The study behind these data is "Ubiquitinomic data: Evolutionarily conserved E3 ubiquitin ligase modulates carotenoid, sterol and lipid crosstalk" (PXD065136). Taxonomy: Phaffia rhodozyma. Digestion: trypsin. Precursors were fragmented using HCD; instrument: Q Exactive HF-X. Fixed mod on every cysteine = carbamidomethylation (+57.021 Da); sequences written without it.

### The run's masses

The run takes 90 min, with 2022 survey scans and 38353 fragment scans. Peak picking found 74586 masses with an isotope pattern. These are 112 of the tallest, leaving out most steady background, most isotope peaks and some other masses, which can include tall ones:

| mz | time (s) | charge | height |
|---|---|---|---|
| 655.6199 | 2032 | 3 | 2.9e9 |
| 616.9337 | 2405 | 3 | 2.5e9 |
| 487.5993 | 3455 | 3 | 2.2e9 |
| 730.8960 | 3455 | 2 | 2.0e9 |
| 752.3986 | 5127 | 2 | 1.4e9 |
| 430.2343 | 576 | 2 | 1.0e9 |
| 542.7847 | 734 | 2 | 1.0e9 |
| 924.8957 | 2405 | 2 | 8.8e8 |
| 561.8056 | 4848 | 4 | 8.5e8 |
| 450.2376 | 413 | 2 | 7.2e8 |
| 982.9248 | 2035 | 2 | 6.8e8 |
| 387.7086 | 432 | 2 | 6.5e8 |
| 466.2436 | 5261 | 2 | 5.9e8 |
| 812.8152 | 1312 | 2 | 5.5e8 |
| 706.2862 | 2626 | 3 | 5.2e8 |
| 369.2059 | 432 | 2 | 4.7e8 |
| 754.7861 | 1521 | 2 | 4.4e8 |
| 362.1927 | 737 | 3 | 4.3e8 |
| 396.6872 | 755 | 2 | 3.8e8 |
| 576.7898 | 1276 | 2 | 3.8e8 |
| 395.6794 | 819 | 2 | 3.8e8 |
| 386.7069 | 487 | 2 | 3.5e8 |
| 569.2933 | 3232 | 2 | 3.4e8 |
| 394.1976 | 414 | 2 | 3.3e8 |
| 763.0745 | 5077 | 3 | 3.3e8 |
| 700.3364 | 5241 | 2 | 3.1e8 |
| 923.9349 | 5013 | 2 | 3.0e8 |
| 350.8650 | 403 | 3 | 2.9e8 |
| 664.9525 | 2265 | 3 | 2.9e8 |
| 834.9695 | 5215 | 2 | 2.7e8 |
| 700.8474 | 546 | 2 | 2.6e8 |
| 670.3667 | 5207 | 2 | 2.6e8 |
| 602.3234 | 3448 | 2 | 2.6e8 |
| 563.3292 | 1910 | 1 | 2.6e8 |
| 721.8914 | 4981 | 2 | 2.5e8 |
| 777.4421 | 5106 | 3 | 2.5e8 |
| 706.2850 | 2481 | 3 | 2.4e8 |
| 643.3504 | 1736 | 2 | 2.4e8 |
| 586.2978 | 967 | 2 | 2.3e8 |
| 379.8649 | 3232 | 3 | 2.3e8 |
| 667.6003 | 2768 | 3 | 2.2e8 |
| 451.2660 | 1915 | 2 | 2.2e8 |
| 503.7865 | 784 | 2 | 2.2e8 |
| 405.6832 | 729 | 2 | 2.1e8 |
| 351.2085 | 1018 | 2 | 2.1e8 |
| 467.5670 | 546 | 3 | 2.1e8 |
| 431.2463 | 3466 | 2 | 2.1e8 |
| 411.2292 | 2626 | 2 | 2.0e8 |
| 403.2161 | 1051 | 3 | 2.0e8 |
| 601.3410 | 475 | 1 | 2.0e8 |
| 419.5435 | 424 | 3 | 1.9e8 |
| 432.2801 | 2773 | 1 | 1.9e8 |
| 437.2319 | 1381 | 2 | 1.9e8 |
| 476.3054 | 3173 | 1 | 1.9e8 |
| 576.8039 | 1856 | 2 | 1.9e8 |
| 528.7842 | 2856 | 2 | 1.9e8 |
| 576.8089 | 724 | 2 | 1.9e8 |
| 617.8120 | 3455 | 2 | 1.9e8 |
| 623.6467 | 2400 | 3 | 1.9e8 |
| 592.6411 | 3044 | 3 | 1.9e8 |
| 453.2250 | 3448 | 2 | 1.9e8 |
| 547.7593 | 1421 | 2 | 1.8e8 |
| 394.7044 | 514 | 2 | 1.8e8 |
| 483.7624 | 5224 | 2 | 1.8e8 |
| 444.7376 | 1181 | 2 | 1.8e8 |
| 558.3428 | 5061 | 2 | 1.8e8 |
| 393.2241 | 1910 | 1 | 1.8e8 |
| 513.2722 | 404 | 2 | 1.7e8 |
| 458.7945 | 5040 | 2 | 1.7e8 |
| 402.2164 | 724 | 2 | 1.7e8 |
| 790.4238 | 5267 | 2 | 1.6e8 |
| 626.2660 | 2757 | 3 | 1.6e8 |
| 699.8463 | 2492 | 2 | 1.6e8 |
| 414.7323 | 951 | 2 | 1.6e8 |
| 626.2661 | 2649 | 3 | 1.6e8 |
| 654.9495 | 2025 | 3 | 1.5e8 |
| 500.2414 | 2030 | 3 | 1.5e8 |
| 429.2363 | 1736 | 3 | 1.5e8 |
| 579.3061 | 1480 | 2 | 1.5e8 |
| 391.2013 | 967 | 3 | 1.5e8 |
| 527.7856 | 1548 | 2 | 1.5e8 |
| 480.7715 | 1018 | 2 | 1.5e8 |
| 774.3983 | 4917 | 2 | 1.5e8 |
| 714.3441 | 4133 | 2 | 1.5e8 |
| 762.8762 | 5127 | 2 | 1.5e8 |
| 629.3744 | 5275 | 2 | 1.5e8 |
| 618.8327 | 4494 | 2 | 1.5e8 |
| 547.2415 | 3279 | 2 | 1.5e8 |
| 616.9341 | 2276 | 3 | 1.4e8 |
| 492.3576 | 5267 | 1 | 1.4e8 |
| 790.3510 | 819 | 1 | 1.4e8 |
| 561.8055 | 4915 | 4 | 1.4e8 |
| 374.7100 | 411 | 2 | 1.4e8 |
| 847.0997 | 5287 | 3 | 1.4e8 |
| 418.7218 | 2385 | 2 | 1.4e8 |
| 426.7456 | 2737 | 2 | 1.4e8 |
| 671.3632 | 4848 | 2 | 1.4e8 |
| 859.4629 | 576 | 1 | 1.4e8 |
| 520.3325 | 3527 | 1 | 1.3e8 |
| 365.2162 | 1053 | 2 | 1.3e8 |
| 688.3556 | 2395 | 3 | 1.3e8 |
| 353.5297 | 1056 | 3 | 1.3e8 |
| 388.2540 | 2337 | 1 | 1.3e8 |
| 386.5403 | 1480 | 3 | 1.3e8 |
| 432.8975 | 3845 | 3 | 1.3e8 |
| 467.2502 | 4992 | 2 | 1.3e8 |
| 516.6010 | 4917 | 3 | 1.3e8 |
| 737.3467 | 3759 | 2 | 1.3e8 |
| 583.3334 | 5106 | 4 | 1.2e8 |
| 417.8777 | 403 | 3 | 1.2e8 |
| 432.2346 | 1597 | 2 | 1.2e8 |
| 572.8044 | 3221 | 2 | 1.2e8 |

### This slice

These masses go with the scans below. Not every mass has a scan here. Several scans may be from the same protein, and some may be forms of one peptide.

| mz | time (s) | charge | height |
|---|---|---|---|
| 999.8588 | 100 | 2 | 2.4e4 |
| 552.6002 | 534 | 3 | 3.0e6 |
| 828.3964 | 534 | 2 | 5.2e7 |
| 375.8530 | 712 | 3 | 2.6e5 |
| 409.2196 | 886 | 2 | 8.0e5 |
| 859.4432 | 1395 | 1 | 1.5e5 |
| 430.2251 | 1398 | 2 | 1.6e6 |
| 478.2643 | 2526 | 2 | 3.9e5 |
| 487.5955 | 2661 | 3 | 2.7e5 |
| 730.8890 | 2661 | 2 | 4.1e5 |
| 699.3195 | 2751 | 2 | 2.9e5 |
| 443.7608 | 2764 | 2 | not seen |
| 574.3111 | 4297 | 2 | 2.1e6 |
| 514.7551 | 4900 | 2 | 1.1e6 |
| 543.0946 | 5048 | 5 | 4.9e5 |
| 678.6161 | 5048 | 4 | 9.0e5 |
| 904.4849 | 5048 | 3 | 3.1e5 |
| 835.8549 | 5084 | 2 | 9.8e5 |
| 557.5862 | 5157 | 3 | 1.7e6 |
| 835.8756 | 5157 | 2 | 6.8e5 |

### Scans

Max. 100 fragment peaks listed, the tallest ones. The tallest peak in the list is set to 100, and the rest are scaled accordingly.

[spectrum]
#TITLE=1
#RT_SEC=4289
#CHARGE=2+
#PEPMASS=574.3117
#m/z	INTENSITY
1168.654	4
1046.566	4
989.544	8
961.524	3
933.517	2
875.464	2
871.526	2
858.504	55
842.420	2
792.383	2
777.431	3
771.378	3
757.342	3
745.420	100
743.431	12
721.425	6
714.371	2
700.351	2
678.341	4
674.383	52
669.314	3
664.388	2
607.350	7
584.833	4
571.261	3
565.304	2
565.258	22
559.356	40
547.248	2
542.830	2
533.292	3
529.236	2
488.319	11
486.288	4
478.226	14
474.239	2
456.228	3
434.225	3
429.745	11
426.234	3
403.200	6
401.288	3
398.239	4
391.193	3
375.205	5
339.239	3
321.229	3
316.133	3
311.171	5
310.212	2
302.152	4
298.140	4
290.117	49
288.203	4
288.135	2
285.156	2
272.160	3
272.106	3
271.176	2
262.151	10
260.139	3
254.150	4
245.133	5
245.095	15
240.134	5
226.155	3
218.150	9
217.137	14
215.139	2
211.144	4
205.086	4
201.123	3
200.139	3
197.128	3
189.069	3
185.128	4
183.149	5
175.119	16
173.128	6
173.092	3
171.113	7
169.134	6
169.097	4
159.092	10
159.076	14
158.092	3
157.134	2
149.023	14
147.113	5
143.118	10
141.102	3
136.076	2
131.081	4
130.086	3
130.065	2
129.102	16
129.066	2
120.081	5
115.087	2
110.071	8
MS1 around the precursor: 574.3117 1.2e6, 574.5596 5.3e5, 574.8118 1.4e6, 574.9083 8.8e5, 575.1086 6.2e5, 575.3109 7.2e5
Assignments:
y1: 175.119
y2: 288.203
y3: 401.288
y4: 488.319
y5: 559.356
y6: 674.383
y7: 745.420
y8: 858.504
y9: 989.544
y10: 1046.566
b2: 159.076
b3: 290.117
b4: 403.200
b5: 474.239
y1-NH3: 158.092
y2-NH3: 271.176
b3-H2O: 272.106
b5-H2O: 456.228
a2: 131.081
a4: 375.205
precursor-H2O^2: 565.304
int(LA-CO): 157.134
int(SI-CO): 173.128
int(LA): 185.128
int(GM): 189.069
int(SI): 201.123
int(ML-CO): 217.137
int(ML): 245.133
int(ASI-H2O): 254.150
int(ASI): 272.160
int(GML): 302.152
Hits:
- TGMLADASIIR: confident

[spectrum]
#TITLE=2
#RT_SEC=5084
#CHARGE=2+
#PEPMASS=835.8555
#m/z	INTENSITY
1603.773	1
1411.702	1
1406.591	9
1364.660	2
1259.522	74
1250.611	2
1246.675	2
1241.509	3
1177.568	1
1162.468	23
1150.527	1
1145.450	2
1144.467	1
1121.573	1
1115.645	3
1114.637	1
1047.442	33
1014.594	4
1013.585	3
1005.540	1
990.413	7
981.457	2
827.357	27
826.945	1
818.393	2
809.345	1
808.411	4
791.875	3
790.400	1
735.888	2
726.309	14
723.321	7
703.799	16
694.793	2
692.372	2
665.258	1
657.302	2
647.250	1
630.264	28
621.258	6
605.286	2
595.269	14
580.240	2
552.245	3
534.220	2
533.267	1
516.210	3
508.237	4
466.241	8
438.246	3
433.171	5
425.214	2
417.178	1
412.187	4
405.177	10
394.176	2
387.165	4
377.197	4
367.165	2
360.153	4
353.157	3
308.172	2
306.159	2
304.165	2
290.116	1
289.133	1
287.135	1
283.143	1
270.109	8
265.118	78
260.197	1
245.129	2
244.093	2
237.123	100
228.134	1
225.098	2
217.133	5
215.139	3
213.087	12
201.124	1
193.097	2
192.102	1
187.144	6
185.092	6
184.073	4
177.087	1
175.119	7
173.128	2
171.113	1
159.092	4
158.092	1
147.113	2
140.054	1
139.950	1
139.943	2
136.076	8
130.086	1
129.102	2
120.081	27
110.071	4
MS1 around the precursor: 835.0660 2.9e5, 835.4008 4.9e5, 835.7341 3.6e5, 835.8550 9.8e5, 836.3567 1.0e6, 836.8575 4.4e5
Assignments:
y1: 175.119
y2: 306.159
y3: 377.197
y4: 508.237
y5: 595.269
y6: 726.309
y7: 827.357
y8: 990.413
y9: 1047.442
y10: 1162.468
y11: 1259.522
y11^2: 630.264
y12: 1406.591
y12^2: 703.799
b2: 265.118
b3: 412.187
y1-NH3: 158.092
y2-NH3: 289.133
y7-H2O: 809.345
y7-H2O^2: 405.177
y10-H2O: 1144.467
y11-H2O: 1241.509
y11-H2O^2: 621.258
y12-H2O^2: 694.793
b3-H2O: 394.176
a2: 237.123
int(PD-CO): 185.092
int(PD): 213.087
int(FP-CO): 217.133
int(FP): 245.129
int(PDG): 270.109
int(SMA): 290.116
int(FPD): 360.153
int(FPDG): 417.178
int(PDGY): 433.171
int(PDGYT): 534.220
int(PDGYTM): 665.258
immonium F: 120.081
immonium Y: 136.076
Hits:
- TYFPDGYTMSMAMR: confident

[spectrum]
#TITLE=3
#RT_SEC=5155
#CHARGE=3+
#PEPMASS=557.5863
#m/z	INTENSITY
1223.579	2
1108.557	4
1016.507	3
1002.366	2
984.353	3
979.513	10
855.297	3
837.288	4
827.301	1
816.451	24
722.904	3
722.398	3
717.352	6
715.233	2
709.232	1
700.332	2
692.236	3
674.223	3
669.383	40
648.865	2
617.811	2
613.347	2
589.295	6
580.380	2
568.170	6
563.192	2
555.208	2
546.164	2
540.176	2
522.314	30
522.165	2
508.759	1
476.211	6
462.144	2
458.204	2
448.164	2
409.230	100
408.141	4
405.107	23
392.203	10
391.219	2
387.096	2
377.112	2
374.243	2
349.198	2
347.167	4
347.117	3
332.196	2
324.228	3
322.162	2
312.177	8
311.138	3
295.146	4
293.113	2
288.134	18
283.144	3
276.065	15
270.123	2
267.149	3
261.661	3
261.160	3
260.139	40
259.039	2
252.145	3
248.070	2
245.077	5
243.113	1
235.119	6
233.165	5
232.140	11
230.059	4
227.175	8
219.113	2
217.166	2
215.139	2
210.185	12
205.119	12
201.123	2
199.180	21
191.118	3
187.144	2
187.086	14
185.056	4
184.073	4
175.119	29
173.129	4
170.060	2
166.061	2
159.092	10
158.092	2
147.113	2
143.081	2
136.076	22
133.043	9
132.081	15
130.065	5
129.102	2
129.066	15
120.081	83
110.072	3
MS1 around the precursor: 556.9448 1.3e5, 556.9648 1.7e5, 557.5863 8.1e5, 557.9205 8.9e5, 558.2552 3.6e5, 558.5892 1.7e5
Assignments:
y1: 175.119
y2: 312.177
y3: 409.230
y3^2: 205.119
y4: 522.314
y4^2: 261.661
y5: 669.383
y6: 816.451
y7: 979.513
y8: 1108.557
y9: 1223.579
b2: 288.134
b3: 448.164
b4: 563.192
b5: 692.236
b6: 855.297
b7: 1002.366
y1-NH3: 158.092
y3-H2O: 391.219
y3-NH3: 392.203
b2-H2O: 270.123
b5-H2O: 674.223
b6-H2O: 837.288
b7-H2O: 984.353
a2: 260.139
a6: 827.301
int(FL-CO): 233.165
int(PH): 235.119
int(DE): 245.077
int(CD-CO): 248.070
int(FL): 261.160
int(FF-CO): 267.149
int(CD): 276.065
int(YF-CO): 283.144
int(EY): 293.113
int(FF): 295.146
int(YF): 311.138
int(WC): 347.117
int(CDE-H2O): 387.096
int(CDE): 405.107
int(DEY): 408.141
int(YFF): 458.204
int(WCD): 462.144
int(DEYF): 555.208
int(CDEY): 568.170
immonium H: 110.072
immonium F: 120.081
immonium C(cam): 133.043
immonium Y: 136.076
immonium W: 159.092
Hits:
- TWCDEYFFLPHR: confident

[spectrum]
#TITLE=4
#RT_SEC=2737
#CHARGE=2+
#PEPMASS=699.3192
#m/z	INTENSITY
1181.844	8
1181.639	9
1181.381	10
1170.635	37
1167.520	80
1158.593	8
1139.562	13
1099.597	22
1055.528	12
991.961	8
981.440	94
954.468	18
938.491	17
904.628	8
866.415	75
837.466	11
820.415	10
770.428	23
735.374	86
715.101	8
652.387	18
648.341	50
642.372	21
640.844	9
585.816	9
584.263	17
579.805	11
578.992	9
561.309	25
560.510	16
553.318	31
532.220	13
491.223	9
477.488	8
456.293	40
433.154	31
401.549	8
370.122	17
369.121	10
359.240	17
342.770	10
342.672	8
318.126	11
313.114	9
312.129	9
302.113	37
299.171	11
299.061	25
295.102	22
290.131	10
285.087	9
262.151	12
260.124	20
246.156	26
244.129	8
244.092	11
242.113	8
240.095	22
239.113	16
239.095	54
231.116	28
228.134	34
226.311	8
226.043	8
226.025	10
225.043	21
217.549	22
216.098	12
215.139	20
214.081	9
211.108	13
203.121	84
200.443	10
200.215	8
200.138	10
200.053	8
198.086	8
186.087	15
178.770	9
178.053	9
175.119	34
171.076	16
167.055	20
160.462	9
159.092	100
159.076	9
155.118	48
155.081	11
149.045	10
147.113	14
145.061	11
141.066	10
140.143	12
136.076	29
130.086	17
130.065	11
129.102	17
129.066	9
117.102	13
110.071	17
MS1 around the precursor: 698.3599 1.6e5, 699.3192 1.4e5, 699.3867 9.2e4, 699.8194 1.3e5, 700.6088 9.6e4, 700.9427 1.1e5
Assignments:
y1: 175.119
y2: 262.151
y4: 561.309
y5: 648.341
y6: 735.374
y7: 866.415
y8: 981.440
y8^2: 491.223
y9: 1167.520
y9^2: 584.263
b2: 231.116
b4: 532.220
a2: 203.121
int(MWD): 433.154
immonium W: 159.092
Hits:
- VMWDMSSGK[+114.0429]SR: confident

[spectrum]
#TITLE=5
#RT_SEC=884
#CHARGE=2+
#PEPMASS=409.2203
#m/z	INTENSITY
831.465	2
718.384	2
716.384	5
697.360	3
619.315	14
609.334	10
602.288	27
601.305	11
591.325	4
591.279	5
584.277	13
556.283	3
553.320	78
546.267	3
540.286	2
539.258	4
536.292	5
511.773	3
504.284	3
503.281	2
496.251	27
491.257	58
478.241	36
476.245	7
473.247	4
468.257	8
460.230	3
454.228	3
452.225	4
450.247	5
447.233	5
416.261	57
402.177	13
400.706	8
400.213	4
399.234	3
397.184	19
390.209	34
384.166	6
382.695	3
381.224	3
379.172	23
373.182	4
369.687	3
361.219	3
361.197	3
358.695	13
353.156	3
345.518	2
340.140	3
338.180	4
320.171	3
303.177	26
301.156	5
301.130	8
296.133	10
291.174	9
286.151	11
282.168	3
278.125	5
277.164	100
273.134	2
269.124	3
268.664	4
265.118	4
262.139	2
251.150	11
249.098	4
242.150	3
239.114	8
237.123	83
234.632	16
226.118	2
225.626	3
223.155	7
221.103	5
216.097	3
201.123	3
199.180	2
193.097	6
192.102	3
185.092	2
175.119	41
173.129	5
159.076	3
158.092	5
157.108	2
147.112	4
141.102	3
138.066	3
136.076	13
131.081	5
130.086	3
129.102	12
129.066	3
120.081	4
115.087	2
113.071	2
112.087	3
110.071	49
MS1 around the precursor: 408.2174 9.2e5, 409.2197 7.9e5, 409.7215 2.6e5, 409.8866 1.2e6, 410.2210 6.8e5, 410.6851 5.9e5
Assignments:
y1: 175.119
y4: 496.251
y5: 609.334
b5: 556.283
y1-H2O: 157.108
y1-NH3: 158.092
y4-H2O: 478.241
y5-H2O: 591.325
precursor-H2O^2: 400.213
precursor-NH3^2: 400.706
immonium H: 110.071
immonium R-NH3: 112.087
immonium Y: 136.076
Hits:
- HALAYSR: probable

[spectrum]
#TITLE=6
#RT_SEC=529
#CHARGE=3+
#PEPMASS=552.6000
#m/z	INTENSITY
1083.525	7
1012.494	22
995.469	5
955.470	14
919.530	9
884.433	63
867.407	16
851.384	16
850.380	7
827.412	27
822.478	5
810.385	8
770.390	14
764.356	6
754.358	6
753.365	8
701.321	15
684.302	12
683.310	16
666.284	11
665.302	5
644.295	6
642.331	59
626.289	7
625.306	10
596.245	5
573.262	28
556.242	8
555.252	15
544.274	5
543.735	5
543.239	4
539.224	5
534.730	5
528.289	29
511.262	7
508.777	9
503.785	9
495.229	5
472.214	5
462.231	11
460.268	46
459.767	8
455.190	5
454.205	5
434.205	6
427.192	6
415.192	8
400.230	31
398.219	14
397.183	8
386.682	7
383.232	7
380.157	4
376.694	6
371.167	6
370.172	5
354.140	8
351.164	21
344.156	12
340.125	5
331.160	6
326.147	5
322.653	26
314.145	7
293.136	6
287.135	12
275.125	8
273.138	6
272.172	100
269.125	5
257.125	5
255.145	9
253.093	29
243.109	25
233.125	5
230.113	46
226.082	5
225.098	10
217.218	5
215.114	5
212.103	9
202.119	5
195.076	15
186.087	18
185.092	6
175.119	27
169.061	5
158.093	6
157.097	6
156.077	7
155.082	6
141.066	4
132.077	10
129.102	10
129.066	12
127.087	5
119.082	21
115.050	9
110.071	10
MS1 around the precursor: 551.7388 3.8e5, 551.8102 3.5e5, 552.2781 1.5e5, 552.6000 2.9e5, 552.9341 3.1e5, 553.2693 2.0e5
Assignments:
y1: 175.119
y2: 272.172
y3: 400.230
y4: 528.289
y5: 642.331
y6: 770.390
y7: 827.412
y8: 884.433
y9: 955.470
y10: 1012.494
y11: 1083.525
b2: 230.113
b3: 331.160
b6: 573.262
b7: 644.295
b8: 701.321
y1-NH3: 158.093
y2-NH3: 255.145
y4-NH3: 511.262
y5-NH3: 625.306
y6-NH3: 753.365
y7-NH3: 810.385
y8-NH3: 867.407
y8-NH3^2: 434.205
y10-NH3: 995.469
b2-H2O: 212.103
b4-H2O: 370.172
b5-H2O: 427.192
b6-H2O: 555.252
b7-H2O: 626.289
b8-H2O: 683.310
a2: 202.119
int(GG): 115.050
int(AG): 129.066
int(GQ): 186.087
int(QN-CO): 215.114
int(QN): 243.109
int(QQ): 257.125
int(QTG-H2O): 269.125
int(QTG): 287.135
int(GGQA): 314.145
int(QTGG): 344.156
int(QNQ): 371.167
Hits:
- TQTGGQAGAGGQNQQPR: confident

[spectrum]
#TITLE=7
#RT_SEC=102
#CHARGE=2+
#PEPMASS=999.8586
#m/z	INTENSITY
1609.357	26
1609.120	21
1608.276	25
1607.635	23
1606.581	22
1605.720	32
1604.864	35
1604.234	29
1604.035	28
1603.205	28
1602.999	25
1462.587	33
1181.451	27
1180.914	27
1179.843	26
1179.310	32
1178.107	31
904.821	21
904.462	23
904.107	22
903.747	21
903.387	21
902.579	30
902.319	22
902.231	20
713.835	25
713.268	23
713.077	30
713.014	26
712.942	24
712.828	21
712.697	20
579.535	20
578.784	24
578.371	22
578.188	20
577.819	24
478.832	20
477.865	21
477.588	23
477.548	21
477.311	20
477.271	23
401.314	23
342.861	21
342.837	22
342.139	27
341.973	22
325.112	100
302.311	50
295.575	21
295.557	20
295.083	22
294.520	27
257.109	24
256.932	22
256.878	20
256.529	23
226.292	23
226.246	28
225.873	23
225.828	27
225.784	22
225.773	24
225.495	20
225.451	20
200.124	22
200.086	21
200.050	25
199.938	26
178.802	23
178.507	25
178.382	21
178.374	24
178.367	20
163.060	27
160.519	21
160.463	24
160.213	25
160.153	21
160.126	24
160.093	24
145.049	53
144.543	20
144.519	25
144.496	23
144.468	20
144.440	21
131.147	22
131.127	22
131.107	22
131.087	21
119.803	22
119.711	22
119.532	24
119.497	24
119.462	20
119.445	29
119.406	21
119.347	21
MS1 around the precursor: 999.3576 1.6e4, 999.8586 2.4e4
Assignments: -
Hits: no confident match

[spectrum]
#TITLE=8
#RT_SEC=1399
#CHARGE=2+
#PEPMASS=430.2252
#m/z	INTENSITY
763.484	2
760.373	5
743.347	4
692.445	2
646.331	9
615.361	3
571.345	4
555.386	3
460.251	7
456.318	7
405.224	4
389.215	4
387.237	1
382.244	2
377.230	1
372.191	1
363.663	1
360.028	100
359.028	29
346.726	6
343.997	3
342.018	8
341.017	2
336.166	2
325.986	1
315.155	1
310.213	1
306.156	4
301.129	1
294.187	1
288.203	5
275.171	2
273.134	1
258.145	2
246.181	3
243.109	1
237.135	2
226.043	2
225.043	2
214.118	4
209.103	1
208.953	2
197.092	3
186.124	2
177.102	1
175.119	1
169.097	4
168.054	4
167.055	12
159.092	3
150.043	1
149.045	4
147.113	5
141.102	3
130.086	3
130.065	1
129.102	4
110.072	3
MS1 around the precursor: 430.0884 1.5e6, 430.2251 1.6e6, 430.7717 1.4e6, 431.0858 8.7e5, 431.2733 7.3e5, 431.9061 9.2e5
Assignments:
y1: 147.113
y2: 275.171
y3: 389.215
y4: 460.251
y5: 646.331
y6: 760.373
b2: 214.118
y1-H2O: 129.102
y1-NH3: 130.086
y2-NH3: 258.145
y3-NH3: 372.191
y5-NH3^2: 315.155
y6-NH3: 743.347
b2-NH3: 197.092
a2: 186.124
immonium W: 159.092
Hits:
- VNWANQK: confident
Apparently also in the isolation window: PAHVPIVK, 2+, precursor 430.77. Ions: b2 169.097, y2 246.181, b3 306.156, b4 405.224, y4 456.318, y5 555.386, b6 615.361, y6 692.445, y7 763.484

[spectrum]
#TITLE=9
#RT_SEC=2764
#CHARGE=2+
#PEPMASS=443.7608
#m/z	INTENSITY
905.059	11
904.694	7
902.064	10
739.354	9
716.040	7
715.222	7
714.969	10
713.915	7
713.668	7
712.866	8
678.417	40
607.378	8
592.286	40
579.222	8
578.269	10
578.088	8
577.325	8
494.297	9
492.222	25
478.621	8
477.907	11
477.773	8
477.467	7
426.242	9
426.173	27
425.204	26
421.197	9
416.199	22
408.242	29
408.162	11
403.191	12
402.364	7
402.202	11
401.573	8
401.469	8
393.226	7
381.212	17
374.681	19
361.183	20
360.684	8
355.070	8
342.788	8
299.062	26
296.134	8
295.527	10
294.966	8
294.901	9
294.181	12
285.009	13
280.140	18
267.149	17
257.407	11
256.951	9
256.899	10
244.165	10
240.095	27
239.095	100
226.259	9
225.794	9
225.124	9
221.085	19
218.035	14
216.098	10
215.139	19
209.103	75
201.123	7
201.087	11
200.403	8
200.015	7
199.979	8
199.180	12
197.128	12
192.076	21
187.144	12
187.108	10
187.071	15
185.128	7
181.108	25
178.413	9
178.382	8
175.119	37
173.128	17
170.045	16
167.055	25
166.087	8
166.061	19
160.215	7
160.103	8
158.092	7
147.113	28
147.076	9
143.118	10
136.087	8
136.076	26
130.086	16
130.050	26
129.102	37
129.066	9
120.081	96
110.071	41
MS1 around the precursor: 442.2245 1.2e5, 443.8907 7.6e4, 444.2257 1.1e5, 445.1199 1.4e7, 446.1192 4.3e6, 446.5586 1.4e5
Assignments:
y1: 147.113
y2: 294.181
y3: 381.212
y4: 494.297
y5: 607.378
y6: 678.417
y7^2: 408.242
b2: 209.103
b3: 280.140
b4: 393.226
y1-H2O: 129.102
y1-NH3: 130.086
a2: 181.108
immonium H: 110.071
immonium F: 120.081
Hits:
- AHALLSFK: confident

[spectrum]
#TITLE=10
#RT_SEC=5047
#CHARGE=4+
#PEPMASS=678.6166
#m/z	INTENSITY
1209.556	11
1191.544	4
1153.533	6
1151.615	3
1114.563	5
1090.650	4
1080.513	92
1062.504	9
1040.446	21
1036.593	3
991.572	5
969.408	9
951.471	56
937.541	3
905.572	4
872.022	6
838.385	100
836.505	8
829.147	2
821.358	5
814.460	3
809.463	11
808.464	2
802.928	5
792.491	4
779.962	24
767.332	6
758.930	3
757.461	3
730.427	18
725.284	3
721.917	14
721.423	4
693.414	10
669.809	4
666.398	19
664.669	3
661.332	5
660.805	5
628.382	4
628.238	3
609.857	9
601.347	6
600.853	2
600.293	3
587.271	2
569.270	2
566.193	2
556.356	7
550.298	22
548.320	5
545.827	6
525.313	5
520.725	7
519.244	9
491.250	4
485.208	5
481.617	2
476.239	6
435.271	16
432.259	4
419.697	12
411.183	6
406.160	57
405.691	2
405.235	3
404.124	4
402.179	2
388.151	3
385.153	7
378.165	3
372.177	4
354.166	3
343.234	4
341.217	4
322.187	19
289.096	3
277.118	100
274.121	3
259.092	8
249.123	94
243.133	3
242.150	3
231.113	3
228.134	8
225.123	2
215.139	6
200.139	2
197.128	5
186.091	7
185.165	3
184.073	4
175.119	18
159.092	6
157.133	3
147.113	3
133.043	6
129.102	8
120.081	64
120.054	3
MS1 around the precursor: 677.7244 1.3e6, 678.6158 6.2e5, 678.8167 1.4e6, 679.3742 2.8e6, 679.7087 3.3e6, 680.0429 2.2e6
Assignments:
y1: 147.113
y3: 343.234
y5: 556.356
y6: 693.414
y7: 792.491
y8: 905.572
y10: 1090.650
y10^2: 545.827
y11^2: 609.857
y12^2: 666.398
y13^2: 730.427
y14^2: 779.962
y15^2: 836.505
y16^2: 872.022
y17^2: 937.541
b7: 767.332
b9: 969.408
b9^2: 485.208
b10: 1040.446
b10^2: 520.725
b11: 1153.533
y1-H2O: 129.102
y11-NH3^2: 601.347
y13-NH3^2: 721.917
b18-H2O^2: 951.471
int(AAM): 274.121
int(IVQ): 341.217
Hits:
- LDSHENAAMAIVQLQGQLVHGRPVK: confident
Apparently also in the isolation window: FEELCQDLFR, 2+, precursor 678.82. Ions: y1 175.119, b2 277.118, y2 322.187, b3 406.160, y3 435.271, b4 519.244, y4 550.298, y6 838.385, y8 1080.513, y9 1209.556

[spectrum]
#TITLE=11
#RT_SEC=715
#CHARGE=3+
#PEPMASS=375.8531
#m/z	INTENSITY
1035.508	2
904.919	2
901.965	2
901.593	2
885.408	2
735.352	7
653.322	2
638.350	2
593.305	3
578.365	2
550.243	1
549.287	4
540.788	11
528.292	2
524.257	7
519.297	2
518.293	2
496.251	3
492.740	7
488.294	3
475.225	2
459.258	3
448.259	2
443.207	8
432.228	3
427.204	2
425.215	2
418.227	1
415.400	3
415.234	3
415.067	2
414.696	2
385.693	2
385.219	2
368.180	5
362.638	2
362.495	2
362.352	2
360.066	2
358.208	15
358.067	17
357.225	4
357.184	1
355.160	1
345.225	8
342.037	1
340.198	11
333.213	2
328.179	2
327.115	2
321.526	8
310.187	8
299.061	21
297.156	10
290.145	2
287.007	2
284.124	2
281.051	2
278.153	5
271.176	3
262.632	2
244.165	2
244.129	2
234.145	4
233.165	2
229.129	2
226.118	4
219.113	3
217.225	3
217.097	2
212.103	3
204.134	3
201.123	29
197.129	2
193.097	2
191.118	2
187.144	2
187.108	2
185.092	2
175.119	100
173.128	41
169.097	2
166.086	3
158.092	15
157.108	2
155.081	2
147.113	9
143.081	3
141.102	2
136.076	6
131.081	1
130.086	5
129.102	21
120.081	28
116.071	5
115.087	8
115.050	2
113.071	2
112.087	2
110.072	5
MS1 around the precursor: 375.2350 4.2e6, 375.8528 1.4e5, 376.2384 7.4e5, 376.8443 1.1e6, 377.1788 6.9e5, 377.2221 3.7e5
Assignments:
y1: 175.119
y2: 290.145
y3: 427.204
y4: 524.257
y4^2: 262.632
y6: 735.352
y6^2: 368.180
y7^2: 432.228
y1-H2O: 157.108
y1-NH3: 158.092
int(KPN): 340.198
immonium H: 110.072
immonium R-NH3: 112.087
immonium F: 120.081
Hits:
- FDKPNPHDR: confident

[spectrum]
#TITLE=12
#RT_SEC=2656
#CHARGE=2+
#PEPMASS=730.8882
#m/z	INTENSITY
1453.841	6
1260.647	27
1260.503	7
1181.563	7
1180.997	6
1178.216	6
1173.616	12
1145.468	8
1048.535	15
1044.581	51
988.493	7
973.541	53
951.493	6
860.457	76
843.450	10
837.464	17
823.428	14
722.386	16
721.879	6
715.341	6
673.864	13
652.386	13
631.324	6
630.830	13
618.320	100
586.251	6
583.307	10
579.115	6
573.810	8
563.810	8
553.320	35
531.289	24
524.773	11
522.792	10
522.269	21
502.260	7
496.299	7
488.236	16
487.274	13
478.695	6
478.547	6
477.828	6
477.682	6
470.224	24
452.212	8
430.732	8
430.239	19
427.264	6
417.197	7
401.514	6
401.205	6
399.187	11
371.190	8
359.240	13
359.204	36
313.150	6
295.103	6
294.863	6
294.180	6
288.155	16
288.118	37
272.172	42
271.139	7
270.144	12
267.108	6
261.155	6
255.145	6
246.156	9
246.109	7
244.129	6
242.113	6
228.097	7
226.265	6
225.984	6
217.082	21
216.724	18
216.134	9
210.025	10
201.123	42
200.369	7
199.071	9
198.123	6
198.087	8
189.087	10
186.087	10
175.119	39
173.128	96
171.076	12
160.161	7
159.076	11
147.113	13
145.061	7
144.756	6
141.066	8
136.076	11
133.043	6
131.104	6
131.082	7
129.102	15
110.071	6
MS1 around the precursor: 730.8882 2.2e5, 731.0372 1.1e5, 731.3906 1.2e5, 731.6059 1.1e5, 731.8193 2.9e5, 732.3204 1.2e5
Assignments:
y1: 175.119
y2: 272.172
y3: 359.204
y4: 430.239
y5: 531.289
y6: 618.320
y7: 860.457
y7^2: 430.732
y8: 973.541
y8^2: 487.274
y9: 1044.581
y9^2: 522.792
y10: 1173.616
y11: 1260.647
y11^2: 630.830
b2: 201.123
b3: 288.155
b4: 417.197
b5: 488.236
b7: 843.450
y2-NH3: 255.145
b3-H2O: 270.144
b4-H2O: 399.187
b5-H2O: 470.224
b6-H2O: 583.307
a2: 173.128
precursor-H2O^2: 721.879
int(AS-CO): 131.082
int(AS-H2O): 141.066
int(AS): 159.076
int(ST-H2O): 171.076
int(ST): 189.087
int(SE-H2O): 199.071
int(SE): 217.082
int(SEA): 288.118
int(LSEA): 401.205
int(ALK[+114.0429]): 427.264
int(K[+114.0429]STA): 502.260
Hits:
- SLSEALK[+114.0429]STASPR: confident

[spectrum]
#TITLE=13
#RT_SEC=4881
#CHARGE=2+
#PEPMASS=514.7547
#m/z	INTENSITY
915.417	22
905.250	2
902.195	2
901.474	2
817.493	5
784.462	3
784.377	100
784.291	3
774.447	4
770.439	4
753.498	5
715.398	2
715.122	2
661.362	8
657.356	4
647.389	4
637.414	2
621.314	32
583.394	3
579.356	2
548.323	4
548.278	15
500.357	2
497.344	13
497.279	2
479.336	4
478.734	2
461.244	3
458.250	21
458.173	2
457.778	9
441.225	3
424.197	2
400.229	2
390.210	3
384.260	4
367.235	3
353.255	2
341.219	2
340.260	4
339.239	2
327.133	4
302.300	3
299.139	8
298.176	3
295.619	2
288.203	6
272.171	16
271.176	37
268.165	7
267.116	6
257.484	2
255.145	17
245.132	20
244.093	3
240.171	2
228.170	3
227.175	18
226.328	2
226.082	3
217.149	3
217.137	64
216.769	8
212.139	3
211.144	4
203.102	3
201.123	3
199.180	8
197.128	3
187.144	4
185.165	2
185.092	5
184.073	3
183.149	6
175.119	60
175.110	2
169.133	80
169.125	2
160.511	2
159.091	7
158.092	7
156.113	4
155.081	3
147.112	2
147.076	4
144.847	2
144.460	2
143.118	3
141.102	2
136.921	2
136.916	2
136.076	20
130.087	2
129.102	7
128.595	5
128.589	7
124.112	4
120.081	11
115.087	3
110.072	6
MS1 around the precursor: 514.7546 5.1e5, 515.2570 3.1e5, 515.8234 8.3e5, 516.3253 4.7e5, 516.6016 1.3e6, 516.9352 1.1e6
Assignments:
y1: 175.119
y2: 272.171
y3: 458.250
y4: 621.314
y5: 784.377
y6: 915.417
b2: 245.132
y1-NH3: 158.092
y2-NH3: 255.145
y3-NH3: 441.225
a2: 217.137
int(YY-CO): 299.139
int(YY): 327.133
int(MYY): 458.173
immonium Y: 136.076
immonium W: 159.091
Hits:
- LMYYWPR: confident

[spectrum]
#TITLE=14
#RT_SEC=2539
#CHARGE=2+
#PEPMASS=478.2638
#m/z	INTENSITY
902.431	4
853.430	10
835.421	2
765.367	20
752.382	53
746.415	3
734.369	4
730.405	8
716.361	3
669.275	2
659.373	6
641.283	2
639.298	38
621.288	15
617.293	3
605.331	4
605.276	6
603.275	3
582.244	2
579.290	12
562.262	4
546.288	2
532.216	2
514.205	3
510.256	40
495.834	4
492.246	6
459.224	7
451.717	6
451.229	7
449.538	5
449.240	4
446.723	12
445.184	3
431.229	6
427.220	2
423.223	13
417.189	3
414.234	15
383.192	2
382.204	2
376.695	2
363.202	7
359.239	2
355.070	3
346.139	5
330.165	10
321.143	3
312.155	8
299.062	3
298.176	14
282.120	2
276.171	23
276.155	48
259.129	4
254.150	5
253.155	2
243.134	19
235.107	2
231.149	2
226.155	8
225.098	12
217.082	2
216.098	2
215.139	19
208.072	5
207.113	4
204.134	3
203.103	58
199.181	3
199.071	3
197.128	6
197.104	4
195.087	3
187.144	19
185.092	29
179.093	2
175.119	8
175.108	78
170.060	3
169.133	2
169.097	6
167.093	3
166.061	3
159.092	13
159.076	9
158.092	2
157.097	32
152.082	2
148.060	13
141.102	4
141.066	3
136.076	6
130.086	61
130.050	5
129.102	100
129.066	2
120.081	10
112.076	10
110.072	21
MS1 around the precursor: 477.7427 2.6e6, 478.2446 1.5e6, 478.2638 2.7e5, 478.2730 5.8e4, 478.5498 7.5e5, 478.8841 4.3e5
Assignments:
y2: 204.134
y5: 546.288
y6: 659.373
y7: 730.405
y8^2: 414.234
b2: 129.066
y1-H2O: 129.102
y1-NH3: 130.086
Hits:
- GAPALDNLGK: confident
Apparently also in the isolation window: SHGSYHWQFER, 3+, precursor 478.55. Ions: y1 175.119, b2 225.098, b3 282.120, y3 451.229, b5 532.216, y4 579.290, b6 669.275, y5 765.367, y6 902.431

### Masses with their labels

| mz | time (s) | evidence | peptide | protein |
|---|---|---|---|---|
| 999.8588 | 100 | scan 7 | unknown | - |
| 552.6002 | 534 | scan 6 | TQTGGQAGAGGQNQQPR | Polyadenylate-binding protein (A0A0F7ST56) |
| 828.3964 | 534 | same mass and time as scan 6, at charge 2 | TQTGGQAGAGGQNQQPR | Polyadenylate-binding protein (A0A0F7ST56) |
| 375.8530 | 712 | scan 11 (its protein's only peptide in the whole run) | FDKPNPHDR | Uncharacterized protein family UPF0390 (A0A0F7SFK6) (rests on one peptide) |
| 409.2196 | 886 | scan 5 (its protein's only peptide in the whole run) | HALAYSR | DNA polymerase (A0A0F7SFU3) (rests on one peptide) |
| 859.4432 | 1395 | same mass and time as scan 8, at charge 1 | VNWANQK | Polyadenylate-binding protein (A0A0F7ST56) |
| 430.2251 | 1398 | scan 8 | VNWANQK | Polyadenylate-binding protein (A0A0F7ST56) |
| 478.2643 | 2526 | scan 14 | GAPALDNLGK | Cytochrome c oxidase assembly factor 3 (A0A0F7SNC2) |
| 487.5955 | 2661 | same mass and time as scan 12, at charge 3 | SLSEALK[+114.0429]STASPR | Phosphomethylpyrimidine kinase (A0A0F7SIK5) |
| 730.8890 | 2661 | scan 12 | SLSEALK[+114.0429]STASPR | Phosphomethylpyrimidine kinase (A0A0F7SIK5) |
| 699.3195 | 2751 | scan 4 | VMWDMSSGK[+114.0429]SR | Polyadenylate-binding protein (A0A0F7ST56) |
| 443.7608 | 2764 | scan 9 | AHALLSFK | Phosphomethylpyrimidine kinase (A0A0F7SIK5) |
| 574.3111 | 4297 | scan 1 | TGMLADASIIR | Phosphomethylpyrimidine kinase (A0A0F7SIK5) |
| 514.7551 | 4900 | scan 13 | LMYYWPR | Cytochrome c oxidase assembly factor 3 (A0A0F7SNC2) |
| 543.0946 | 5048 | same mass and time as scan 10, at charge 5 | LDSHENAAMAIVQLQGQLVHGRPVK | Polyadenylate-binding protein (A0A0F7ST56) |
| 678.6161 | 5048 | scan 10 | LDSHENAAMAIVQLQGQLVHGRPVK | Polyadenylate-binding protein (A0A0F7ST56) |
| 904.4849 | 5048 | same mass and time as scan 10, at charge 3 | LDSHENAAMAIVQLQGQLVHGRPVK | Polyadenylate-binding protein (A0A0F7ST56) |
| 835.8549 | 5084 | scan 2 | TYFPDGYTMSMAMR | Cytochrome c oxidase assembly factor 3 (A0A0F7SNC2) |
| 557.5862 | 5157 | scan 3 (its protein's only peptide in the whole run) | TWCDEYFFLPHR | coproporphyrinogen oxidase (A0A0F7SW30) (rests on one peptide) |
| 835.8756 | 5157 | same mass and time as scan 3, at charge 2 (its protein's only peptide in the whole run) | TWCDEYFFLPHR | coproporphyrinogen oxidase (A0A0F7SW30) (rests on one peptide) |

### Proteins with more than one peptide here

- Scans 1, 9 and 12: 3 peptides of Phosphomethylpyrimidine kinase (A0A0F7SIK5, Phaffia rhodozyma). These scans cover residues 77-100 and 399-406 of its 574 residues.
- Scans 2, 13 and 14: 3 peptides of Cytochrome c oxidase assembly factor 3 (A0A0F7SNC2, Phaffia rhodozyma). These scans cover residues 16-29, 149-155 and 162-171 of its 186 residues.
- Scans 4, 6, 8 and 10: 4 peptides of Polyadenylate-binding protein (A0A0F7ST56, Phaffia rhodozyma). These scans cover residues 448-458, 490-513 and 587-611 of its 736 residues.